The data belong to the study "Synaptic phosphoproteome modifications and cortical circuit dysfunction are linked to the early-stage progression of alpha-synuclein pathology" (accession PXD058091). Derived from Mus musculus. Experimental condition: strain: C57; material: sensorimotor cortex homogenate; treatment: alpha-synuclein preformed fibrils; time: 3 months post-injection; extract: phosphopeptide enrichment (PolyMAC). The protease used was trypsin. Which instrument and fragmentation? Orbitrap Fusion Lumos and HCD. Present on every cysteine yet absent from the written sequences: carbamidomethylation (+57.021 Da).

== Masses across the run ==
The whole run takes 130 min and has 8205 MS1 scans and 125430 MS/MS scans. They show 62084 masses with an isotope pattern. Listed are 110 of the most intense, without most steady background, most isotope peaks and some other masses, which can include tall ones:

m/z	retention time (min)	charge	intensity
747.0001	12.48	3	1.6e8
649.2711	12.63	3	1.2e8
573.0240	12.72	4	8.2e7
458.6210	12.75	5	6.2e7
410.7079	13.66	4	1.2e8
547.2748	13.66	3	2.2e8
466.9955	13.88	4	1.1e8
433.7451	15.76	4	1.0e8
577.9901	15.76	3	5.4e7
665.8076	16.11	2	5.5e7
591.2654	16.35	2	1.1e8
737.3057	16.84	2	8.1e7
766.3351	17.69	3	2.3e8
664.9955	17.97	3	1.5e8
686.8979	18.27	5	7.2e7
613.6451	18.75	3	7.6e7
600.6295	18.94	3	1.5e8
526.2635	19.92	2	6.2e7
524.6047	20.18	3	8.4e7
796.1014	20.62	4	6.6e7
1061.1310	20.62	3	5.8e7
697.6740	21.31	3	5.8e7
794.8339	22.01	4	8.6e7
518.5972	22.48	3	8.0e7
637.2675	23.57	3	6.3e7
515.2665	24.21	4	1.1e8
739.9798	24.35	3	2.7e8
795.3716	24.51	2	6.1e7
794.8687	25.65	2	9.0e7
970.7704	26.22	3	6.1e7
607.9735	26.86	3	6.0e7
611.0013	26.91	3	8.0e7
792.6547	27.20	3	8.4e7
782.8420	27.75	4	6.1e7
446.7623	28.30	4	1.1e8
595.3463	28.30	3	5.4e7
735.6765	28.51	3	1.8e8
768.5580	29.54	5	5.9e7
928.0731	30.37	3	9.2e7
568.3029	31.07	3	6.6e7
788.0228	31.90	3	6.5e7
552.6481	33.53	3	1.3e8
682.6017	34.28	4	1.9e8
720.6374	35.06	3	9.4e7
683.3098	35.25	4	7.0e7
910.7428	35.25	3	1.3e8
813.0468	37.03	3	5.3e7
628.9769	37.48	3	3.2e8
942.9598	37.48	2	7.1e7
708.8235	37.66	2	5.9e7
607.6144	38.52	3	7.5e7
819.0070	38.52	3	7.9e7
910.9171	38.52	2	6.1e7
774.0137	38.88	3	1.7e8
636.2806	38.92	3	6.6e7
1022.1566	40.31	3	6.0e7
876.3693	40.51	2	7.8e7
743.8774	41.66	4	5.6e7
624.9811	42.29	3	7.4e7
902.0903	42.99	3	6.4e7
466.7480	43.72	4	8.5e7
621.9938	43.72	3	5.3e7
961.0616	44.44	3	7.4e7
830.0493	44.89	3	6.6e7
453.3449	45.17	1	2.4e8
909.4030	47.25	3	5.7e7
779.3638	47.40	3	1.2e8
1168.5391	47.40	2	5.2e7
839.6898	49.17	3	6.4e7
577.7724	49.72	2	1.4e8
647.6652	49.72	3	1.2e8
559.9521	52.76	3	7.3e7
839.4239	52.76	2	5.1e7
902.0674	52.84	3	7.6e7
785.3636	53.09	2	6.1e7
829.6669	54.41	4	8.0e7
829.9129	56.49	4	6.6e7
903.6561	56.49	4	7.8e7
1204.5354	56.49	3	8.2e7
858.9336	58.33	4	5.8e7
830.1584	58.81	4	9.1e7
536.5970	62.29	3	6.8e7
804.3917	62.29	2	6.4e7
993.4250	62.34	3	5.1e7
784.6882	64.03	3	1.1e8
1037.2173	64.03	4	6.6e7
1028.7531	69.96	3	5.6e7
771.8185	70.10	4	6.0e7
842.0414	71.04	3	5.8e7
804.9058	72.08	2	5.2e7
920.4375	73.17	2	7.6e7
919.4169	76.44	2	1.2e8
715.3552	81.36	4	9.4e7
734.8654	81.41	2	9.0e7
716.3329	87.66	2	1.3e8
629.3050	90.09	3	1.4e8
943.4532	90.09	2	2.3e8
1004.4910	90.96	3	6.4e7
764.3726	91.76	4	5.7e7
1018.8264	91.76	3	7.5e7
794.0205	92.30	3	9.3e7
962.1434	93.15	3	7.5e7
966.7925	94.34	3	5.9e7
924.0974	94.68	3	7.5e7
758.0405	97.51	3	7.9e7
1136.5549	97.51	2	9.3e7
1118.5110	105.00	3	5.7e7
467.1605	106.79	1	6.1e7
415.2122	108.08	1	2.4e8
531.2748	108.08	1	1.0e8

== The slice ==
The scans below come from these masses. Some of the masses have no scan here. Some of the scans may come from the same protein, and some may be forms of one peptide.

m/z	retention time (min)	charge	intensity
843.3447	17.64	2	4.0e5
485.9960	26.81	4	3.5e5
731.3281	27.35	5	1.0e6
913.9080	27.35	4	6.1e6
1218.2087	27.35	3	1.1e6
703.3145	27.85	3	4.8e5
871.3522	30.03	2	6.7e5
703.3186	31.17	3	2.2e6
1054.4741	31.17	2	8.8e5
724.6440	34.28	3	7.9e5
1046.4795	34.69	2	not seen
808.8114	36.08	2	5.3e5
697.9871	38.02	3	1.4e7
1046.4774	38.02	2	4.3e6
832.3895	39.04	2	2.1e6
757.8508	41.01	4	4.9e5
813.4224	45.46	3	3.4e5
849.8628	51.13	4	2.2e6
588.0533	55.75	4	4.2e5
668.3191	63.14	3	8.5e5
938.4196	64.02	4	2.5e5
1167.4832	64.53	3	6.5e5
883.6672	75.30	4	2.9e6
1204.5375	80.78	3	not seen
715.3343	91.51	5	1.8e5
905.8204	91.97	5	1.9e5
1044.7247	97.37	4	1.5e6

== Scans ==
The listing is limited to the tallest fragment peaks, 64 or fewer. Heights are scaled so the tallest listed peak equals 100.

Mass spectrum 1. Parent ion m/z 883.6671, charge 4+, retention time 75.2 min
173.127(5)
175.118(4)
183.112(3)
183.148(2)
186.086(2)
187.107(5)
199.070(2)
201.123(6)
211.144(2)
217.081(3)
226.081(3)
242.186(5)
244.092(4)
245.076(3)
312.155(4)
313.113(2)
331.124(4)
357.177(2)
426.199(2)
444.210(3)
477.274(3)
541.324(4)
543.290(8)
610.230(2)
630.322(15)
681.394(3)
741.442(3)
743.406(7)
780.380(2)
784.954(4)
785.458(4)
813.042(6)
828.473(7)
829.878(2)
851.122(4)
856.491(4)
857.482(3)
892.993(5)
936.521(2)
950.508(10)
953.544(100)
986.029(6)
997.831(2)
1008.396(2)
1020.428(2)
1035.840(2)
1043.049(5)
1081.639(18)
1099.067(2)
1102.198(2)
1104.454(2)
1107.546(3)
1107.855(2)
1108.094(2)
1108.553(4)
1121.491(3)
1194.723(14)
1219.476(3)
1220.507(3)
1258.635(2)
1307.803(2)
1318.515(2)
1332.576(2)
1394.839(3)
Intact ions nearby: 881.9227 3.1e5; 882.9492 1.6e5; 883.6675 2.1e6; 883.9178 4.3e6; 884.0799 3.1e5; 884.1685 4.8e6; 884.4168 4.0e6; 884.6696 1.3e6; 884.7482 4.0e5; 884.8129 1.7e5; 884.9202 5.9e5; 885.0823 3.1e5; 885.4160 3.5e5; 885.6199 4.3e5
Fragment matches: 175.118 y1, 543.290 y5, 630.322 y6, 743.406 y7, 856.491 y8, 953.544 y9, 477.274 y9(2+), 1081.639 y10, 541.324 y10(2+), 1194.723 y11, 1307.803 y12, 1394.839 y13, 741.442 y14(2+), 784.954 y15(2+), 828.473 y16(2+), 892.993 y17(2+), 950.508 y18(2+), 986.029 y19(2+), 1043.049 y20(2+), 201.123 b2, 444.210 b4, 610.230 b10(2+), 1318.515 b11, 936.521 y9-17, 183.112 b2-18, 312.155 b3-18, 426.199 b4-18, 1020.428 b19-98(2+), 173.127 a2, 183.148 int. PL-28, 186.086 int. NA, 199.070 int. SE-18, 211.144 int. PL, 217.081 int. SE, 226.081 int. EN-18, 242.186 int. LK, 244.092 int. EN, 245.076 int. DE, 313.113 int. SEN-18, 331.124 int. SEN, 785.458 y15(2+) isotope
Call: ISENYS(+79.97)DKSDVENADESSSSILKPLISPAAER
ID confidence: 0.40
Other possibilities: ISENYSDKS(+79.97)DVENADESSSSILKPLISPAAER (0.40); ISENY(+79.97)SDKSDVENADESSSSILKPLISPAAER (0.15)
Localization is not certain.

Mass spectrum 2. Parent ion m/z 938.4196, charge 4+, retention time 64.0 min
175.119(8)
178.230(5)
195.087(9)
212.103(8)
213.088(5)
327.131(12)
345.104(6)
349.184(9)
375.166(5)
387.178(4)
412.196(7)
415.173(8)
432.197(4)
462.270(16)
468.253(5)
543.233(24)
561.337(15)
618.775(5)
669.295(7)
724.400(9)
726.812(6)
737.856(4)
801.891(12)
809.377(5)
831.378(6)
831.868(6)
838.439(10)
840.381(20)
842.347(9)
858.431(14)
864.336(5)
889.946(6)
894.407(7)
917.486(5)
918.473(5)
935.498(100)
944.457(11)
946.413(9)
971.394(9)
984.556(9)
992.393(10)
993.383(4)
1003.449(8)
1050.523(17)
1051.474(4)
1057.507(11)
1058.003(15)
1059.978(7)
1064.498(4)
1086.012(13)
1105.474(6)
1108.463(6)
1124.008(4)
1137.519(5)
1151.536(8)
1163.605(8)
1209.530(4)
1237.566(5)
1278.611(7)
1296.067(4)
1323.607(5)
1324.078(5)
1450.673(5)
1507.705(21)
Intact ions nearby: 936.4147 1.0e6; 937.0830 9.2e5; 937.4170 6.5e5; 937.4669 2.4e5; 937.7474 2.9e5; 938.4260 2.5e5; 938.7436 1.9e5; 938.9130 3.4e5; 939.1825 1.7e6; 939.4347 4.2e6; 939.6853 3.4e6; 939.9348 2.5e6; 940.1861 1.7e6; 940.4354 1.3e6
Fragment matches: 175.119 y1, 984.556 y9, 737.856 y14(2+), 801.891 y16(2+), 858.431 y17(2+), 944.457 y19(2+), 1057.507 y21(2+), 1086.012 y22(2+), 1151.536 y23(2+), 1237.566 y25(2+), 1507.705 y32(2+), 864.336 b8, 992.393 b10, 1105.474 b11, 412.196 b4-98, 894.407 b10-98, 1064.498 b12-98, 1058.003 y21(2+) isotope
Call: ARDS(+79.97)PEAGAGLGNGDMGPEGDLGATGGCDGELGSPLRR as its M+1 isotope
ID confidence: 0.80
Other possibilities: ARDS(+79.97)PEAGAGLGN(+0.98)GDMGPEGDLGATGGCDGELGSPLRR (0.10)
The extra dalton could be deamidation or an isotope peak.

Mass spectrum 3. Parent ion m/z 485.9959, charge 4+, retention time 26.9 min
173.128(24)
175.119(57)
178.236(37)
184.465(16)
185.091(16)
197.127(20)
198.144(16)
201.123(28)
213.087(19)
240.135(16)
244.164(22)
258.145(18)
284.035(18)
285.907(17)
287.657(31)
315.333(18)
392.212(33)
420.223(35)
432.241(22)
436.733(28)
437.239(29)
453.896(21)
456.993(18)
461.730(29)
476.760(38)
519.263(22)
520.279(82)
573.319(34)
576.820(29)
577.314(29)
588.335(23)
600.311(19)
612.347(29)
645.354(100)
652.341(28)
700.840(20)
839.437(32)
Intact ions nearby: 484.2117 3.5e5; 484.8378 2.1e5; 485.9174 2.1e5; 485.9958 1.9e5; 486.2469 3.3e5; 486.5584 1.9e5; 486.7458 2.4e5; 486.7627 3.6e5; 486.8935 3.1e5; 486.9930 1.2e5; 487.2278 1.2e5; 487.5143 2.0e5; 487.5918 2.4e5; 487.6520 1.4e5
Fragment matches: 392.212 y4, 588.335 y6, 645.354 y7, 839.437 y9, 420.223 y9(2+), 476.760 y10(2+), 520.279 y11(2+), 576.820 y12(2+), 612.347 y13(2+), 240.135 int. SLG-18, 258.145 int. SLG
Call: KTHSS(+79.97)PALSLGHGPVTGSK
ID confidence: 0.60
Other possibilities: KTHS(+79.97)SPALSLGHGPVTGSK (0.20); KT(+79.97)HSSPALSLGHGPVTGSK (0.10)
Localization is not certain.

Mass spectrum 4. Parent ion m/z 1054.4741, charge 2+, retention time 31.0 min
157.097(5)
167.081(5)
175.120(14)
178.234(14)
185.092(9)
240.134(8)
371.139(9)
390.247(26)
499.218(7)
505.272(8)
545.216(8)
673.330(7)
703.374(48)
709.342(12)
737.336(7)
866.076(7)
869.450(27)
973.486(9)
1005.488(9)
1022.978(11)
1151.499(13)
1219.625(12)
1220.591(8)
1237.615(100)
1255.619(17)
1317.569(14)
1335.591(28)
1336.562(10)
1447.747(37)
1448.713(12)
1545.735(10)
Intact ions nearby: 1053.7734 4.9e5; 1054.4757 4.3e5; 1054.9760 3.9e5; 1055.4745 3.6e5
Fragment matches: 175.120 y1, 390.247 y3, 505.272 y4, 703.374 y6, 1151.499 y10, 1335.591 y12, 1545.735 y14, 869.450 y8-98, 1237.615 y12-98, 1317.569 y12-18, 1447.747 y14-98, 371.139 b4-18, 499.218 b6-64, 1005.488 p-98(2+), 157.097 int. PS-28, 167.081 int. PS-18, 185.092 int. PS
Call: M(+15.99)GPSSSPIPSPSPS(+79.97)PTDSKR
ID confidence: 0.85

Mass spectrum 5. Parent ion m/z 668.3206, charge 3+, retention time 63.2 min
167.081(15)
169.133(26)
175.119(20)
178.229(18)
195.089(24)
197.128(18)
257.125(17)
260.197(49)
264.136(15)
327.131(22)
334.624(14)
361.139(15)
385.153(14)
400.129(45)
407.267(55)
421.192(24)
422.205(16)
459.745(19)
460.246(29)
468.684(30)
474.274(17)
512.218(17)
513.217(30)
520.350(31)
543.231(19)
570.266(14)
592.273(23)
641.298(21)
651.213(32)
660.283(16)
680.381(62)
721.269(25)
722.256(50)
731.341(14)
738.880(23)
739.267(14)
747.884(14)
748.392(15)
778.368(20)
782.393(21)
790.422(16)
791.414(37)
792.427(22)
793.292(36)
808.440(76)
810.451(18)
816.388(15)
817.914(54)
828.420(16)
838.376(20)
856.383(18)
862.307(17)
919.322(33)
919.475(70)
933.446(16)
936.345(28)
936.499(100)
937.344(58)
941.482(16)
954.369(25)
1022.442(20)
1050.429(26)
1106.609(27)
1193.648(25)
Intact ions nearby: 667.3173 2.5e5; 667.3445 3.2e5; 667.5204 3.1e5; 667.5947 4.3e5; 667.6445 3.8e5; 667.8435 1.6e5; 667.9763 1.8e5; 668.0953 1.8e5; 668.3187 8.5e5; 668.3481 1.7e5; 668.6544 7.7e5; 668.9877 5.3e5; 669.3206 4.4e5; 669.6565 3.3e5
Fragment matches: 260.197 y2, 407.267 y3, 520.350 y4, 680.381 y5, 808.440 y6, 936.499 y7, 1106.609 y9, 1193.648 y10, 334.624 b5(2+), 954.369 b9, 791.414 y6-17, 919.475 y7-17, 570.266 b5-98, 651.213 b5-17, 641.298 b6-98, 721.269 b6-18, 722.256 b6-17, 361.139 b6-18(2+), 793.292 b7-17, 937.344 b9-17, 468.684 b9-18(2+), 1050.429 b10-17, 257.125 int. QQ, 421.192 int. CLF
Call: QRS(+79.97)SEAASGIQQCLFLK
ID confidence: 0.55
Other possibilities: QRSS(+79.97)EAASGIQQCLFLK (0.45)
Localization is not certain.

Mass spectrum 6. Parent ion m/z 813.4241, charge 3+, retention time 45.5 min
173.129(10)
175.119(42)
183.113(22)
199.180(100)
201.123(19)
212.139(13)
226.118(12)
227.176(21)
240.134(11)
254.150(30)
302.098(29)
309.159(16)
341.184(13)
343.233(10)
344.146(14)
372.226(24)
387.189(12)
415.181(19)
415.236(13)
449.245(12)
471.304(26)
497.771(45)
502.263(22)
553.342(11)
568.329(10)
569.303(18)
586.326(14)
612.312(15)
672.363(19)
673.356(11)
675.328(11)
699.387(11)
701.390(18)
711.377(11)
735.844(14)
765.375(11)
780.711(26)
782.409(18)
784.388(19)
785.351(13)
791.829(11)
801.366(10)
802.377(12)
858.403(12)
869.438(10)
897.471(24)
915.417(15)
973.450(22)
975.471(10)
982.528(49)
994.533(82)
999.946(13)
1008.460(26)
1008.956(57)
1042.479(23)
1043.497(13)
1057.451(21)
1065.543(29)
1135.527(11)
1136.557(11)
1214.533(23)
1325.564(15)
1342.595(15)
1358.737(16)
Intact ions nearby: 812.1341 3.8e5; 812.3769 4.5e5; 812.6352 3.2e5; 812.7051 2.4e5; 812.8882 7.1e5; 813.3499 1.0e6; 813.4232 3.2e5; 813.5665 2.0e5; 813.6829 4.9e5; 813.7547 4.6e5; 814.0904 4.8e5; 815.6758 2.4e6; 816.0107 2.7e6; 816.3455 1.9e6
Fragment matches: 415.236 y4, 502.263 y5, 672.363 y7, 897.471 y9, 449.245 y9(2+), 994.533 y10, 497.771 y10(2+), 1358.737 y14, 869.438 y17(2+), 201.123 b2, 701.390 b7, 341.184 y3-17, 782.409 y8-18, 183.113 b2-18, 254.150 b3-18, 982.528 b10-98, 173.129 a2
Call: LSAVSSRPTT(+79.97)PPVAPPQAVSGPNK
ID confidence: 0.65
Other possibilities: LSAVSSRPT(+79.97)TPPVAPPQAVSGPNK (0.20)
Localization is not certain.

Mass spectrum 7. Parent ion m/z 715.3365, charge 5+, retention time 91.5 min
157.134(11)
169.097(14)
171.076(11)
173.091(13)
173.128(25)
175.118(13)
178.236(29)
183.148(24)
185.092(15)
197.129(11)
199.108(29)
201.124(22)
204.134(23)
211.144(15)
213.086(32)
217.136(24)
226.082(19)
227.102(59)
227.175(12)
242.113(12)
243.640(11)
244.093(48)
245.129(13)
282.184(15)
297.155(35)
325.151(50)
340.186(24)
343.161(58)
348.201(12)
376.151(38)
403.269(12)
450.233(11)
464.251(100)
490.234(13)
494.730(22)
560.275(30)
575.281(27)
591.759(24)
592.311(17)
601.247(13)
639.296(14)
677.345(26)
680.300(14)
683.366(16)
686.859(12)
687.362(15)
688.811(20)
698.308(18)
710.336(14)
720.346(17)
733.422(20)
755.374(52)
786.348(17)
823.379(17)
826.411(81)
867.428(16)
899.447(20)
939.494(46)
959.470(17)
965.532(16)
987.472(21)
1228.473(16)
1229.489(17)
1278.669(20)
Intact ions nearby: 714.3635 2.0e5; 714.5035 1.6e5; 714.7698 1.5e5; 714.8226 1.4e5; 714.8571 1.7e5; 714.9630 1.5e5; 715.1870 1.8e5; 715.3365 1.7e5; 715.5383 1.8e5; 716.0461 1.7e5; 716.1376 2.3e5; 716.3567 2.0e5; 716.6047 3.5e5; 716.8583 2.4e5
Fragment matches: 204.134 y2, 464.251 y4, 592.311 y5, 755.374 y6, 826.411 y7, 939.494 y8, 1278.669 y11, 244.093 b2, 343.161 b3, 490.234 b4, 575.281 y5-17, 226.082 b2-18, 325.151 b3-18, 242.113 int. PGS, 282.184 int. IAP, 340.186 int. PEI, 376.151 int. PDY, 560.275 int. PDYIA
Call: ENVFPGSTTRTFCGT(+79.97)PDYIAPEIIAYQPYGK
ID confidence: 0.25
Other possibilities: ENVFPGSTTRTFCGTPDY(+79.97)IAPEIIAYQPYGK (0.20); ENVFPGS(+79.97)TTRTFCGTPDYIAPEIIAYQPYGK (0.20); ENVFPGST(+79.97)TRTFCGTPDYIAPEIIAYQPYGK (0.10)
Localization is not certain.

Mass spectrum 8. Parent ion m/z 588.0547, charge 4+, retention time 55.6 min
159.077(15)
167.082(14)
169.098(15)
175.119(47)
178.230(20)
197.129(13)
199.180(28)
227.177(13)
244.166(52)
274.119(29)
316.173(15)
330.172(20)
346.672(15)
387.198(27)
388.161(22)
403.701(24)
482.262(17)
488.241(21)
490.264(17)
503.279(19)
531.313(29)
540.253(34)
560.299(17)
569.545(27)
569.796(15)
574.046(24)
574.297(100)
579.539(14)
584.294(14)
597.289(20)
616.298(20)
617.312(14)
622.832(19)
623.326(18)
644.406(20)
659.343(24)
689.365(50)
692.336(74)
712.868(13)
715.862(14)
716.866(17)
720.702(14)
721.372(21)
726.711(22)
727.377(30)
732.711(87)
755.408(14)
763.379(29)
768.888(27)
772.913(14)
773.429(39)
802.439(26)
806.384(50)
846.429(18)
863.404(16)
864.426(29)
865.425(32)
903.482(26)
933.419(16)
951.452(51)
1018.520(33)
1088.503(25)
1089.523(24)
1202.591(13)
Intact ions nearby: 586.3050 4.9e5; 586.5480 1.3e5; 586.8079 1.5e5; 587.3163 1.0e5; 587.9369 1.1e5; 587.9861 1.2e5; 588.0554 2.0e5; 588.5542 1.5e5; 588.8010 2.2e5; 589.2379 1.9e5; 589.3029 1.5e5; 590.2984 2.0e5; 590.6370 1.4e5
Fragment matches: 175.119 y1, 387.198 y3, 488.241 y4, 616.298 y5, 763.379 y6, 864.426 y7, 951.452 y8, 1088.503 y9, 715.862 y12(2+), 659.343 b7, 330.172 b7(2+), 403.701 b8(2+), 622.832 b12-17(2+), 490.264 int. FLTQ, 865.425 y7 isotope
Call: GPGGRPHFLTQLHSTFQTPDR
ID confidence: 0.99

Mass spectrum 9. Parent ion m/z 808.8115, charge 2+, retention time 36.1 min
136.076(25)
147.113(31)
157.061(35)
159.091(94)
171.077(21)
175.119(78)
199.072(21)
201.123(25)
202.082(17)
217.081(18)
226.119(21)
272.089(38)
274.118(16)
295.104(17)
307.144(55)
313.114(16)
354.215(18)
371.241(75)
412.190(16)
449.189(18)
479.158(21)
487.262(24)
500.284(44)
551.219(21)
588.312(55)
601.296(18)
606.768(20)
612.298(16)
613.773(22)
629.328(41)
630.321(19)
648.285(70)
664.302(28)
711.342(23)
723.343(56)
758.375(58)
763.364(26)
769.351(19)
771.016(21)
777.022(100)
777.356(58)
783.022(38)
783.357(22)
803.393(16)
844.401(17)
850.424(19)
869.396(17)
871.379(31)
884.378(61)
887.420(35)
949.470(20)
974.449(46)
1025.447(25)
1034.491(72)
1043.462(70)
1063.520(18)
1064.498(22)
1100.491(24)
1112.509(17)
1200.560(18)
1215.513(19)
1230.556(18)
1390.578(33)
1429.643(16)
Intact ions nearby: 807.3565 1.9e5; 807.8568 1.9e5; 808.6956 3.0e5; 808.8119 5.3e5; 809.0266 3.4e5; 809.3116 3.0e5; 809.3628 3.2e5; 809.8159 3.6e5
Fragment matches: 175.119 y1, 371.241 y3, 500.284 y4, 629.328 y5, 758.375 y6, 887.420 y7, 974.449 y8, 354.215 y3-17, 612.298 y5-17, 869.396 y7-18, 1043.462 y9-98, 157.061 b2-18, 272.089 b3-18, 159.091 immonium W
Call: SSDWS(+79.97)SEEEEPVR
ID confidence: 0.75
Other possibilities: SS(+79.97)DWSSEEEEPVR (0.15); S(+79.97)SDWSSEEEEPVR (0.10)
Localization is not certain.

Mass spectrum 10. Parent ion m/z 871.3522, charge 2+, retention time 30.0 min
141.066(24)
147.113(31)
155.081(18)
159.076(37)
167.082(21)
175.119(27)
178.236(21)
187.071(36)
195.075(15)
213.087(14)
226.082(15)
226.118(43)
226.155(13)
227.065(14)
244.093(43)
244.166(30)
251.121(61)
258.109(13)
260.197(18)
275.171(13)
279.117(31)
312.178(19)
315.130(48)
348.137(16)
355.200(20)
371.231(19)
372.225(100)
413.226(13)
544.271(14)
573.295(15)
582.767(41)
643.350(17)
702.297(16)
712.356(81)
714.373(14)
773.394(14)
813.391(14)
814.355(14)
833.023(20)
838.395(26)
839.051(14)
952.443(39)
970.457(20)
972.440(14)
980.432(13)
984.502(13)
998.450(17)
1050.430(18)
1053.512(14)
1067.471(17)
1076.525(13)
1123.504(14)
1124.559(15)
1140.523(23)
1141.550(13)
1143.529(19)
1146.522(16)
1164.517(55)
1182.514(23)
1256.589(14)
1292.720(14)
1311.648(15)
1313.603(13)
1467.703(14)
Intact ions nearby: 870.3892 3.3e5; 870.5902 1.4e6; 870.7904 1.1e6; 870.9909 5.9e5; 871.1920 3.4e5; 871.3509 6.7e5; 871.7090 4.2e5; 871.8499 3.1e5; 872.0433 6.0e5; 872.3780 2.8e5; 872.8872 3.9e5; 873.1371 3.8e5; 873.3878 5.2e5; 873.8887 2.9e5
Fragment matches: 175.119 y1, 312.178 y2, 413.226 y3, 544.271 y4, 712.356 y6, 1050.430 y9, 279.117 b2, 838.395 y8-98, 952.443 y9-98, 1067.471 y10-98, 1164.517 y11-98, 582.767 y11-98(2+), 348.137 b3-18, 251.121 a2
Call: MFSNPDNGS(+79.97)PAMTHR
ID confidence: 0.90

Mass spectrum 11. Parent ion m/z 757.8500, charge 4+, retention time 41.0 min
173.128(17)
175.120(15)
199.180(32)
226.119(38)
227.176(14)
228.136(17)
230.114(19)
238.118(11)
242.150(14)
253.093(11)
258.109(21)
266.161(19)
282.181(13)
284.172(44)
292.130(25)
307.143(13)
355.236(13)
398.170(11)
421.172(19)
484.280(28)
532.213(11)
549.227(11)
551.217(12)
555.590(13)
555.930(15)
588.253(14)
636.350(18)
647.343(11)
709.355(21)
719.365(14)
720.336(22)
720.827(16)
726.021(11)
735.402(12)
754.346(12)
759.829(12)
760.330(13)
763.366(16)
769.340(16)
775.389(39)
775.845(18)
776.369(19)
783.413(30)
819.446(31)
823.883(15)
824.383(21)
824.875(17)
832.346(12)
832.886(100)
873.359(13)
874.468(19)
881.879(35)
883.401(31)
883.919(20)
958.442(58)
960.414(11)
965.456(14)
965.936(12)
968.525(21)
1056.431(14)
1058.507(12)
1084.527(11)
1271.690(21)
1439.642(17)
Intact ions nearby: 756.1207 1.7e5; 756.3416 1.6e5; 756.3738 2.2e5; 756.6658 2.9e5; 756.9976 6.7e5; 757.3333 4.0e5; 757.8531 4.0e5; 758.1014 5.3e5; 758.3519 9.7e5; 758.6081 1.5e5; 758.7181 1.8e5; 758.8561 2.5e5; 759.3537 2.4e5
Fragment matches: 284.172 y2, 783.413 y7, 968.525 y9, 881.879 y16(2+), 588.253 y16(3+), 227.176 b2, 355.236 b3, 484.280 b4, 647.343 b5, 775.389 b6, 874.468 b7, 266.161 y2-18, 709.355 y6-17, 1439.642 y14-98, 720.336 y14-98(2+), 832.886 y16-98(2+), 873.359 y16-17(2+), 883.401 y17-98(2+), 199.180 a2, 398.170 int. PQGD, 421.172 int. QEY
Call: ILQEYQVQYTPQGDS(+79.97)DDGKGNQTVHK
ID confidence: 0.90

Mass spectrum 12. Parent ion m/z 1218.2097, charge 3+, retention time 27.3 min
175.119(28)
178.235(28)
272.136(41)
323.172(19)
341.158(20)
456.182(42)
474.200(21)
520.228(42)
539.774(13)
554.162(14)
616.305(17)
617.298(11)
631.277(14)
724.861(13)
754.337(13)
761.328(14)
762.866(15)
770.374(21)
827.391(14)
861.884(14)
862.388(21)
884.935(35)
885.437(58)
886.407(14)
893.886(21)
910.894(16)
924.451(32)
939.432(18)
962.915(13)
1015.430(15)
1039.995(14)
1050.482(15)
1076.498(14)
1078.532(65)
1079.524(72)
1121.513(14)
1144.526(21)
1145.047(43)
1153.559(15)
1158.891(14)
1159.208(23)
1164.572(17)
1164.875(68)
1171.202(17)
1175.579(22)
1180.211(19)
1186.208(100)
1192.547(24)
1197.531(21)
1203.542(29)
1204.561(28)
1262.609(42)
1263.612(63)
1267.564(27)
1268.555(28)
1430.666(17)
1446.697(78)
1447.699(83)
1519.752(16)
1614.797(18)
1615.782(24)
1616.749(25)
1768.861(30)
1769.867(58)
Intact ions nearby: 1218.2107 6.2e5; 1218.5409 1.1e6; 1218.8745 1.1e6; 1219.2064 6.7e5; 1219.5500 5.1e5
Fragment matches: 175.119 y1, 616.305 y6, 770.374 y8, 827.391 y9, 924.451 y10, 1078.532 y12, 539.774 y12(2+), 1262.609 y14, 1446.697 y16, 1614.797 y18, 1768.861 y20, 884.935 y20(2+), 1144.526 y26(2+), 272.136 b2, 554.162 b4, 1263.612 y28-18(2+), 341.158 b3-98, 456.182 b4-98, 1267.564 b11-98, 893.886 b17-98(2+), 323.172 int. PGPA, 520.228 int. PGGHGN, 885.437 y20(2+) isotope, 1447.699 y16 isotope, 1769.867 y20 isotope
Call: RDS(+79.97)DM(+15.99)ASHIQQPGGHGNPGPAPSPSPGPGPGPGASER
ID confidence: 0.85
Other possibilities: RDSDM(+15.99)AS(+79.97)HIQQPGGHGNPGPAPSPSPGPGPGPGASER (0.05)
Localization is not certain.

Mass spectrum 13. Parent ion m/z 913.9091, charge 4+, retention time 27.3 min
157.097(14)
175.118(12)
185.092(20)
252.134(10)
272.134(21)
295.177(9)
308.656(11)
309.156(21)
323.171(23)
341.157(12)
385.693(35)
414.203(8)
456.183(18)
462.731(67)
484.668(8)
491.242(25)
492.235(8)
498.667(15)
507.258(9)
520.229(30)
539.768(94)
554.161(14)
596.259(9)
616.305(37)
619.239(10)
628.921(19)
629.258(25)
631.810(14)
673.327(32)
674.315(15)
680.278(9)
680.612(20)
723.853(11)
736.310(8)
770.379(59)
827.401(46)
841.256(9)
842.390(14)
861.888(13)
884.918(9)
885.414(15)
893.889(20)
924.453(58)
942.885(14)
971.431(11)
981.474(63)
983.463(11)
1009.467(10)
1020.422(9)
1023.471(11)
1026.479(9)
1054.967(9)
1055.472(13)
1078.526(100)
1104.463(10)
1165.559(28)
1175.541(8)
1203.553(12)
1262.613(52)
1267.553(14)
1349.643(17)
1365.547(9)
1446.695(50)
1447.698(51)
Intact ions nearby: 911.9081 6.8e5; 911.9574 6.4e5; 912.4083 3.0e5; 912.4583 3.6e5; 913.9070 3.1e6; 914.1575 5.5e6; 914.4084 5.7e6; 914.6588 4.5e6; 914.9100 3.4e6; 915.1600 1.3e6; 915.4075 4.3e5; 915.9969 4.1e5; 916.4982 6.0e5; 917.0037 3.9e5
The same neutral mass as scan 12, at another charge and at about the same time. Recurring here: that scan's y6, y8, y9, y10, y12, y12(2+), y14 and y16.
Fragment matches: 175.118 y1, 616.305 y6, 308.656 y6(2+), 673.327 y7, 770.379 y8, 385.693 y8(2+), 827.401 y9, 414.203 y9(2+), 924.453 y10, 462.731 y10(2+), 981.474 y11, 491.242 y11(2+), 1078.526 y12, 539.768 y12(2+), 1165.559 y13, 1262.613 y14, 631.810 y14(2+), 1349.643 y15, 1446.695 y16, 723.853 y16(2+), 272.134 b2, 554.161 b4, 498.667 b8(2+), 619.239 b10(2+), 942.885 b17(2+), 628.921 b17(3+), 680.278 b19(3+), 736.310 b21(3+), 341.157 b3-98, 456.183 b4-98, 841.256 b7-18, 1267.553 b11-98, 893.889 b17-98(2+), 1054.967 b21-98(2+), 157.097 int. PS-28, 185.092 int. PS, 252.134 int. PGP, 309.156 int. PGPG, 323.171 int. PGPA, 507.258 int. PGPAPS, 520.229 int. PGGHGN, 629.258 b17(3+) isotope, 680.612 b19(3+) isotope, 1055.472 b21-98(2+) isotope, 1447.698 y16 isotope
Call: RDS(+79.97)DM(+15.99)ASHIQQPGGHGNPGPAPSPSPGPGPGPGASER
ID confidence: 0.98

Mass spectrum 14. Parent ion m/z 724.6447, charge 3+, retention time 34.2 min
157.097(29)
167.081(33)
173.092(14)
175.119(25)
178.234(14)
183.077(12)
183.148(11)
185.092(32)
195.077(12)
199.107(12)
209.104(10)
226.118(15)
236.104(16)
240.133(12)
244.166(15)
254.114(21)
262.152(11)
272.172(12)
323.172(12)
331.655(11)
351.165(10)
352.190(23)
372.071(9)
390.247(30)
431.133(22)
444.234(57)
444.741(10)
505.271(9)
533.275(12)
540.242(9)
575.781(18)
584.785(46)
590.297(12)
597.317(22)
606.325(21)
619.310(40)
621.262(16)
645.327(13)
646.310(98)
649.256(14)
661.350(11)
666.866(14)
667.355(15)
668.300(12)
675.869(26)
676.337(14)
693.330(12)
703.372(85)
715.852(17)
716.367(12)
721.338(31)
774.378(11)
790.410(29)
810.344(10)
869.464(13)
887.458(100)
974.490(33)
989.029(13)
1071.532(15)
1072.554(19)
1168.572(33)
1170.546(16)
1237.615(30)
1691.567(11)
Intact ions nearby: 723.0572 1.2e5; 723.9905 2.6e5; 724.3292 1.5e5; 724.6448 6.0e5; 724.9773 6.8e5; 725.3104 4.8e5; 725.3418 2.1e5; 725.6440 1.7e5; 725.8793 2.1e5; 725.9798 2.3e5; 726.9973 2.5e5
Against scan 4, the neutral mass is about 63.98 Da heavier. Shared peaks include scan 4's y1, y3, y4 and y6.
Fragment matches: 175.119 y1, 390.247 y3, 505.271 y4, 606.325 y5, 703.372 y6, 352.190 y6(2+), 790.410 y7, 887.458 y8, 444.234 y8(2+), 974.490 y9, 1071.532 y10, 668.300 y12(2+), 1237.615 y12-98, 619.310 y12-98(2+), 649.256 int. PSSS(+79.97)PI
Call: MGPSSS(+79.97)PIPS(+79.97)PSPSPTDSKR
ID confidence: 0.60
Other possibilities: MGPSS(+79.97)SPIPS(+79.97)PSPSPTDSKR (0.20); MGPS(+79.97)SSPIPS(+79.97)PSPSPTDSKR (0.15)
Localization is not certain.

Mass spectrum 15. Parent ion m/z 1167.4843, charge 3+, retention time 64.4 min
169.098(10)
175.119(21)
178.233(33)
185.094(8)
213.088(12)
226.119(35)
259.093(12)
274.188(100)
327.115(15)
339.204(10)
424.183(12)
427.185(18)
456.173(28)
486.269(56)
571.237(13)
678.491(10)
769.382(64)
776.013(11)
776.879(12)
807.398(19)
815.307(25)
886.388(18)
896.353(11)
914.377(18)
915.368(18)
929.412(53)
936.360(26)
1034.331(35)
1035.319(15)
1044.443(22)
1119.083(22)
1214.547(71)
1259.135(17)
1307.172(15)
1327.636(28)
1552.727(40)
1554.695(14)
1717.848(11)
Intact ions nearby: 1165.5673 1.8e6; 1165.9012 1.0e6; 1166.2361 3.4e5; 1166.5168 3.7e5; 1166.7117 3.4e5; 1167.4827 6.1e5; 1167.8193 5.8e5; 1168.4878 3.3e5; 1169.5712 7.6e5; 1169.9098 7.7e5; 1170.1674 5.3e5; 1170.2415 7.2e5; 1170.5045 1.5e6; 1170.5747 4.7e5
Fragment matches: 175.119 y1, 274.188 y2, 486.269 y4, 769.382 y7, 929.412 y8, 1044.443 y9, 1214.547 y11, 1327.636 y12, 1552.727 y14, 776.879 y14(2+), 571.237 b6, 815.307 b8, 914.377 b9, 424.183 b5-18, 896.353 b9-18, 169.098 int. PA, 185.094 int. PD-28, 213.088 int. PD, 226.119 int. PQ, 259.093 int. EE, 339.204 int. PQL, 427.185 int. PAEE, 456.173 int. PDAGD
Call: SGPAEEEDVPGS(+79.97)PCPDAGDPQLGLDCPGEPDVR as its M+1 isotope
ID confidence: 0.90

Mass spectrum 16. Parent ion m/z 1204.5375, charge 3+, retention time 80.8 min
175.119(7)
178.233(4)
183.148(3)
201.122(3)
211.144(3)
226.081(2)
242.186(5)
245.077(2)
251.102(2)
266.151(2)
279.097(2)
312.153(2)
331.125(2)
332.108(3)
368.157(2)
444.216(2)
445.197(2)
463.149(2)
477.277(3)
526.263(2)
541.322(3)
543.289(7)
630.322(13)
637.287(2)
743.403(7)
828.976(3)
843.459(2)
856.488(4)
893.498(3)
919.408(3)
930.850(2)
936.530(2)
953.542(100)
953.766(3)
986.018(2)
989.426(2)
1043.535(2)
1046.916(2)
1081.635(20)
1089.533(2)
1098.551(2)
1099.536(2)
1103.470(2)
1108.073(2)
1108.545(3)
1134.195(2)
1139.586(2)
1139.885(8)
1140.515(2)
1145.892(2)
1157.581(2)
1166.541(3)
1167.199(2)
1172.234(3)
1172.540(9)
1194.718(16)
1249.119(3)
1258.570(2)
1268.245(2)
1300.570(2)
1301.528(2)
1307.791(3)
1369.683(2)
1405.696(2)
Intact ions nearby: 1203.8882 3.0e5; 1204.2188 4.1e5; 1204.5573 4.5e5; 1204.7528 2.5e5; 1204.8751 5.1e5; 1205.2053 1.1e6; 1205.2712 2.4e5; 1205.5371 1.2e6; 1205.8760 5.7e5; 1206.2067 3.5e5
Fragment matches: 175.119 y1, 543.289 y5, 630.322 y6, 743.403 y7, 856.488 y8, 953.542 y9, 477.277 y9(2+), 1081.635 y10, 541.322 y10(2+), 1194.718 y11, 1307.791 y12, 986.018 y19(2+), 201.122 b2, 526.263 y5-17, 1098.551 y21-18(2+), 1249.119 y24-98(2+), 312.153 b3-18, 919.408 b8-98, 183.148 int. PL-28, 211.144 int. PL, 242.186 int. LK, 245.077 int. DE, 331.125 int. SEN, 332.108 int. DES
Call: ISENYS(+79.97)DKS(+79.97)DVENADESSSSILKPLISPAAER
ID confidence: 0.20
Other possibilities: ISENYS(+79.97)DKSDVENADESS(+79.97)SSILKPLISPAAER (0.15); ISENYS(+79.97)DKSDVENADES(+79.97)SSSILKPLISPAAER (0.15); ISENYS(+79.97)DKSDVENADESSS(+79.97)SILKPLISPAAER (0.10)
Localization is not certain.

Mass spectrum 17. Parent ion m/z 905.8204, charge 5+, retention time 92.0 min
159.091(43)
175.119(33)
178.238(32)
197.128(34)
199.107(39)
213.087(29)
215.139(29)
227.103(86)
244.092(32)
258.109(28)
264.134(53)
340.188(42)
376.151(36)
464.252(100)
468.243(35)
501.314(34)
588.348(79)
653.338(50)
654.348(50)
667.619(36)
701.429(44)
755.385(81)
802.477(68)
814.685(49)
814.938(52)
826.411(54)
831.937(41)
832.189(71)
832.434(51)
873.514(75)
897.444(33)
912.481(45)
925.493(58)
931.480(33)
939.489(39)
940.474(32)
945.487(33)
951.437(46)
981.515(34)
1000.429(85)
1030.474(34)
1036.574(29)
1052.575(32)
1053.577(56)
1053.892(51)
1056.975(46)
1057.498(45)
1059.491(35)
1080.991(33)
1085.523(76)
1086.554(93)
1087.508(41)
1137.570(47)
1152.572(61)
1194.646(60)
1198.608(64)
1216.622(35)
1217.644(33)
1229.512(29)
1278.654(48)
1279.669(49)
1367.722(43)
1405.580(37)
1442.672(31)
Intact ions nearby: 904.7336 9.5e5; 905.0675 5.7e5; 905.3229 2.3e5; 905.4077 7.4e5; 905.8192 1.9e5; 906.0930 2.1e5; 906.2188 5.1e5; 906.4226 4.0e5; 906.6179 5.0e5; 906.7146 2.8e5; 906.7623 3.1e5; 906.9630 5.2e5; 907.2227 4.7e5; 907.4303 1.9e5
Fragment matches: 464.252 y4, 755.385 y6, 826.411 y7, 939.489 y8, 1052.575 y9, 1278.654 y11, 215.139 b2, 1442.672 b12, 197.128 b2-18
Call: ITDFGMCKENVFPGSTTRTFCGTPDY(+79.97)IAPEIIAYQPYGK
ID confidence: 0.30
Other possibilities: ITDFGMCKENVFPGSTTRTFCGT(+79.97)PDYIAPEIIAYQPYGK (0.10); ITDFGMCKENVFPGS(+79.97)TTRTFCGTPDYIAPEIIAYQPYGK (0.05)
Localization is not certain.

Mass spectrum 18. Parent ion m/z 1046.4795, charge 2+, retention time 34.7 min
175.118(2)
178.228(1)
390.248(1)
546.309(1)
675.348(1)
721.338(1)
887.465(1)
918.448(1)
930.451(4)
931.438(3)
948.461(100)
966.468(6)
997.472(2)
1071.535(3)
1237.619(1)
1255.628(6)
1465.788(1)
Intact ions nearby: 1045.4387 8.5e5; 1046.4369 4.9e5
Fragment matches: 175.118 y1, 390.248 y3, 887.465 y8, 1071.535 y10, 1255.628 y12, 1465.788 y14, 1237.619 y12-18, 997.472 p-98(2+)
Call: MGPSSS(+79.97)PIPSPSPSPTDSKR
ID confidence: 0.50
Other possibilities: MGPS(+79.97)SSPIPSPSPSPTDSKR (0.20); MGPSS(+79.97)SPIPSPSPSPTDSKR (0.15)
Localization is not certain.

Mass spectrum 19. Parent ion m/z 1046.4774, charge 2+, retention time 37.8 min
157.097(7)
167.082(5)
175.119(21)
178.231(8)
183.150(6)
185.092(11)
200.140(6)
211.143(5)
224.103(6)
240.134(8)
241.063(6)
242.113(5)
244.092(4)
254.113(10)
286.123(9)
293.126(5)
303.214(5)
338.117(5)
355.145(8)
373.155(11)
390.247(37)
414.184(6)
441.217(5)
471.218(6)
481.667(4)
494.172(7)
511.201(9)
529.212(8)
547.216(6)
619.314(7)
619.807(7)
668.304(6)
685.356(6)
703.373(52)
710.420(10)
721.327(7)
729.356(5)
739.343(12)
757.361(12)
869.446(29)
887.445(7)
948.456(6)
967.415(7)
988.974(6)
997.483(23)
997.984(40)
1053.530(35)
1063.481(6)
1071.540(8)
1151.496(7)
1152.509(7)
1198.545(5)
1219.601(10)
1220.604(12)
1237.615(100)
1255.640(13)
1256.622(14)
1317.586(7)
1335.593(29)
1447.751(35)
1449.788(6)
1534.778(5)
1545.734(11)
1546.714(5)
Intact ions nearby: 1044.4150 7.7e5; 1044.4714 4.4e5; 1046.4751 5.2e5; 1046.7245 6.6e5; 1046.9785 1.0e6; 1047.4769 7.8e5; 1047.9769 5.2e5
Against scan 4, this peptide measures about 15.99 Da lighter. Recurring here: scan 4's y1, y3, y6, y12 and y14.
Fragment matches: 175.119 y1, 303.214 y2, 390.247 y3, 703.373 y6, 967.415 y8, 1335.593 y12, 668.304 y12(2+), 1545.734 y14, 286.123 b3, 373.155 b4, 547.216 b6, 757.361 b8, 685.356 y6-18, 869.446 y8-98, 1053.530 y10-98, 1237.615 y12-98, 1317.586 y12-18, 619.314 y12-98(2+), 1447.751 y14-98, 1534.778 y15-98, 355.145 b4-18, 529.212 b6-18, 739.343 b8-18, 729.356 a8, 997.483 p-98(2+), 157.097 int. PS-28, 167.082 int. PS-18, 183.150 int. PI-28, 185.092 int. PS, 211.143 int. PI, 224.103 int. GPS-18, 242.113 int. GPS, 997.984 p-98(2+) isotope
Call: MGPSSSPIPSPSPS(+79.97)PTDSKR
ID confidence: 0.95

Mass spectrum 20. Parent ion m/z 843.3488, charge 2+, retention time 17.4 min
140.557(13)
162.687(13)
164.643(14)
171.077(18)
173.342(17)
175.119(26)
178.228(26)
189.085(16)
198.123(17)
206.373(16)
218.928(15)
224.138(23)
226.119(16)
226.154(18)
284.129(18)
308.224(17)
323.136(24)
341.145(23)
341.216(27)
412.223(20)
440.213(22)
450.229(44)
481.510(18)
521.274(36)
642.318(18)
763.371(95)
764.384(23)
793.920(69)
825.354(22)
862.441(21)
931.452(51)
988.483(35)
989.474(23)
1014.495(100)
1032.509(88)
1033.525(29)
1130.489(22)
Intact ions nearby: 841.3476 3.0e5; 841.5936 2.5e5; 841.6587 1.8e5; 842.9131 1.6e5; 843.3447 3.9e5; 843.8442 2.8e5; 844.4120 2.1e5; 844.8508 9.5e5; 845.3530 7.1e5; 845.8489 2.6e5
Fragment matches: 175.119 y1, 450.229 y4, 521.274 y5, 763.371 y7, 862.441 y8, 1130.489 y10, 931.452 y9-98, 1032.509 y10-98, 171.077 b2-98, 825.354 b8-98
Call: TS(+79.97)TSVTS(+79.97)VNQASTSR
ID confidence: 0.30
Other possibilities: TST(+79.97)SVTS(+79.97)VNQASTSR (0.30); TSTS(+79.97)VTS(+79.97)VNQASTSR (0.25); T(+79.97)STSVTS(+79.97)VNQASTSR (0.10)
Localization is not certain.

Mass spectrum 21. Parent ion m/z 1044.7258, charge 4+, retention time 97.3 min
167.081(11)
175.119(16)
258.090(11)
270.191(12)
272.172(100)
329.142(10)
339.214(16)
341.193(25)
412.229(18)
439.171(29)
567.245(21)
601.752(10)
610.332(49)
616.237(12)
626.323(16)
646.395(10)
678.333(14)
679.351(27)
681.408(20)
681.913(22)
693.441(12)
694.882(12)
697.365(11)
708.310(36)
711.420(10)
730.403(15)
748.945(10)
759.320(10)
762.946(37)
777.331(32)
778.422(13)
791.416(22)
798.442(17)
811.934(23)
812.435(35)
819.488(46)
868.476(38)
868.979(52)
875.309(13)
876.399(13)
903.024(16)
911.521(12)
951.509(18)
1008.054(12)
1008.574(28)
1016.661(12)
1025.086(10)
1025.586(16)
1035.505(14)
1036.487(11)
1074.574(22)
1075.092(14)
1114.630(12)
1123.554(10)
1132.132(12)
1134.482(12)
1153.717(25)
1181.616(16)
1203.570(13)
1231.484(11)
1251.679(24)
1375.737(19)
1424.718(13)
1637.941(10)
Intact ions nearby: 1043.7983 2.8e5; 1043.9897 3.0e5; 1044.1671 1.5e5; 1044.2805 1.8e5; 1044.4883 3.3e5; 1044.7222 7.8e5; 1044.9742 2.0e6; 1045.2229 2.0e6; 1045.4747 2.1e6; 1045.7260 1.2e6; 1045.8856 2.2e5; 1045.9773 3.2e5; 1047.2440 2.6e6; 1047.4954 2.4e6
Fragment matches: 175.119 y1, 272.172 y2, 439.171 y3, 708.310 y6, 875.309 y7, 616.237 y10(2+), 270.191 b2, 678.333 b5, 791.416 b6, 1114.630 b9, 694.882 b11(2+), 730.403 b12(2+), 811.934 b13(2+), 868.476 b14(2+), 341.193 y3-98, 412.229 y4-98, 610.332 y6-98, 777.331 y7-98, 876.399 y8-98, 567.245 y10-98(2+), 339.214 b3-98, 693.441 b6-98, 1016.661 b9-98, 1153.717 b10-98, 681.408 b12-98(2+), 762.946 b13-98(2+), 819.488 b14-98(2+), 911.521 b16-98(2+), 951.509 b16-18(2+), 1008.054 b17-18(2+), 1025.086 b19-98(2+), 1132.132 b21-98(2+), 258.090 int. PC, 681.913 b12-98(2+) isotope, 812.435 b13(2+) isotope, 868.979 b14(2+) isotope, 1025.586 b19-98(2+) isotope
Call: RLS(+79.97)LQLPILHHAYLPSIGGVDASCVS(+79.97)PCVS(+79.97)PTAS(+79.97)PR
ID confidence: 0.85
Other possibilities: RLS(+79.97)LQLPILHHAYLPSIGGVDAS(+79.97)CVSPCVS(+79.97)PTAS(+79.97)PR (0.10)
Localization is not certain.

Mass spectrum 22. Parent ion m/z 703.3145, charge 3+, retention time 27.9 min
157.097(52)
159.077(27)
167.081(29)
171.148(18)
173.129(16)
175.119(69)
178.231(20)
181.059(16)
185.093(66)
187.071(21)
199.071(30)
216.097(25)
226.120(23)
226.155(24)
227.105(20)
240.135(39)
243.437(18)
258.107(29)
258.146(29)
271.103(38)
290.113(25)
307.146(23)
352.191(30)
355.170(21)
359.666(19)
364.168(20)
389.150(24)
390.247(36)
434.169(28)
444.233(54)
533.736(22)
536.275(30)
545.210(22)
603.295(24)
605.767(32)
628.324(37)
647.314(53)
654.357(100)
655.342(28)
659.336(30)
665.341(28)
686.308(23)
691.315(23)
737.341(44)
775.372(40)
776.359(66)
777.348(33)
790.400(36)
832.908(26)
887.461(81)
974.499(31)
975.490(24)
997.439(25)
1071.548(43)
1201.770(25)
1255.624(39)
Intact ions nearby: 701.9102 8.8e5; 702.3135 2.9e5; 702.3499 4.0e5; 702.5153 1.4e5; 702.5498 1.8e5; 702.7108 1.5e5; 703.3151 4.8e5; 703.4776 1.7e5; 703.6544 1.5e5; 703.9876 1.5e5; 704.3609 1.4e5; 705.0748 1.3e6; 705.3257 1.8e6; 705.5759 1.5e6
Fragment matches: 175.119 y1, 390.247 y3, 352.191 y6(2+), 790.400 y7, 887.461 y8, 444.233 y8(2+), 974.499 y9, 1071.548 y10, 536.275 y10(2+), 1255.624 y12, 628.324 y12(2+), 389.150 b4, 545.210 b6-98
Call: M(+15.99)GPSSS(+79.97)PIPSPSPSPTDSKR
ID confidence: 0.60
Other possibilities: M(+15.99)GPSS(+79.97)SPIPSPSPSPTDSKR (0.25); M(+15.99)GPS(+79.97)SSPIPSPSPSPTDSKR (0.05)
Localization is not certain.

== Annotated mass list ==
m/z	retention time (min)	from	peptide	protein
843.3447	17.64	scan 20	TS(+79.97)TSVTS(+79.97)VNQASTSR (site uncertain)	Gabbr2
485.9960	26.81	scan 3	KTHSS(+79.97)PALSLGHGPVTGSK (site uncertain)	Psd2
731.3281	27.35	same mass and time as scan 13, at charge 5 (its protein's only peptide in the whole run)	RDS(+79.97)DM(+15.99)ASHIQQPGGHGNPGPAPSPSPGPGPGPGASER	Slc7a10 (rests on one peptide)
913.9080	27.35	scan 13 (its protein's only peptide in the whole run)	RDS(+79.97)DM(+15.99)ASHIQQPGGHGNPGPAPSPSPGPGPGPGASER	Slc7a10 (rests on one peptide)
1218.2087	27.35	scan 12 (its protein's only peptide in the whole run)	RDS(+79.97)DM(+15.99)ASHIQQPGGHGNPGPAPSPSPGPGPGPGASER (site uncertain)	Slc7a10 (rests on one peptide)
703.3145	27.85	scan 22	M(+15.99)GPSSS(+79.97)PIPSPSPSPTDSKR (site uncertain)	Prkcg
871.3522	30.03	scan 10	MFSNPDNGS(+79.97)PAMTHR	Slc4a4
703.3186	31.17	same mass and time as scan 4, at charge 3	M(+15.99)GPSSSPIPSPSPS(+79.97)PTDSKR	Prkcg
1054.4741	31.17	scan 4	M(+15.99)GPSSSPIPSPSPS(+79.97)PTDSKR	Prkcg
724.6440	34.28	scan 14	MGPSSS(+79.97)PIPS(+79.97)PSPSPTDSKR (site uncertain)	Prkcg
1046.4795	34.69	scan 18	MGPSSS(+79.97)PIPSPSPSPTDSKR (site uncertain)	Prkcg
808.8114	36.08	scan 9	SSDWS(+79.97)SEEEEPVR (site uncertain)	Atl1
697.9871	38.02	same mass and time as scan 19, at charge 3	MGPSSSPIPSPSPS(+79.97)PTDSKR	Prkcg
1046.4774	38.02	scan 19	MGPSSSPIPSPSPS(+79.97)PTDSKR	Prkcg
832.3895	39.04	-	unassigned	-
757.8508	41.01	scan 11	ILQEYQVQYTPQGDS(+79.97)DDGKGNQTVHK	Gls
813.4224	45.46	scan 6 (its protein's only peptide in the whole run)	LSAVSSRPTT(+79.97)PPVAPPQAVSGPNK (site uncertain)	Taf9b (rests on one peptide)
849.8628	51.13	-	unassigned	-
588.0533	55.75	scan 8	GPGGRPHFLTQLHSTFQTPDR	Prkcg
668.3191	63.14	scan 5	QRS(+79.97)SEAASGIQQCLFLK (site uncertain)	Trim32
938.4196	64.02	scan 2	ARDS(+79.97)PEAGAGLGNGDMGPEGDLGATGGCDGELGSPLRR as its M+1 isotope (uncertain)	Psd2
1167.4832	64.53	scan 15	SGPAEEEDVPGS(+79.97)PCPDAGDPQLGLDCPGEPDVR as its M+1 isotope	Psd2
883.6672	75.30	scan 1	ISENYS(+79.97)DKSDVENADESSSSILKPLISPAAER (site uncertain)	Slc4a4
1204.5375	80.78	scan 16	ISENYS(+79.97)DKS(+79.97)DVENADESSSSILKPLISPAAER (only a guess)	Slc4a4, if the peptide is right
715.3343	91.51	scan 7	ENVFPGSTTRTFCGT(+79.97)PDYIAPEIIAYQPYGK (only a guess)	Prkcg, if the peptide is right
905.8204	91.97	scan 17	ITDFGMCKENVFPGSTTRTFCGTPDY(+79.97)IAPEIIAYQPYGK (only a guess)	Prkcg, if the peptide is right
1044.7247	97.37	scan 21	RLS(+79.97)LQLPILHHAYLPSIGGVDASCVS(+79.97)PCVS(+79.97)PTAS(+79.97)PR (site uncertain)	Gabbr2

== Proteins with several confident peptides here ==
- Scans 1 and 10: 2 peptides of Electrogenic sodium bicarbonate cotransporter 1 (Slc4a4, O88343). These scans cover residues 60-91 and 237-251 of its 1079 residues. Scan 16 may belong here too.
- Scans 2, 3 and 15: 3 peptides of PH and SEC7 domain-containing protein 2 (Psd2, Q6P1I6). These scans cover residues 99-131, 185-222 and 742-760 of its 770 residues.
- Scans 4, 8, 14, 18, 19 and 22: 2 peptides of Protein kinase C gamma type (Prkcg, P63318). These scans cover residues 317-336 and 409-429 of its 697 residues. Scans 7 and 17 may belong here too.
- Scans 20 and 21: 2 peptides of Gamma-aminobutyric acid type B receptor subunit 2 (Gabbr2, Q80T41). These scans cover residues 772-786 and 890-925 of its 940 residues.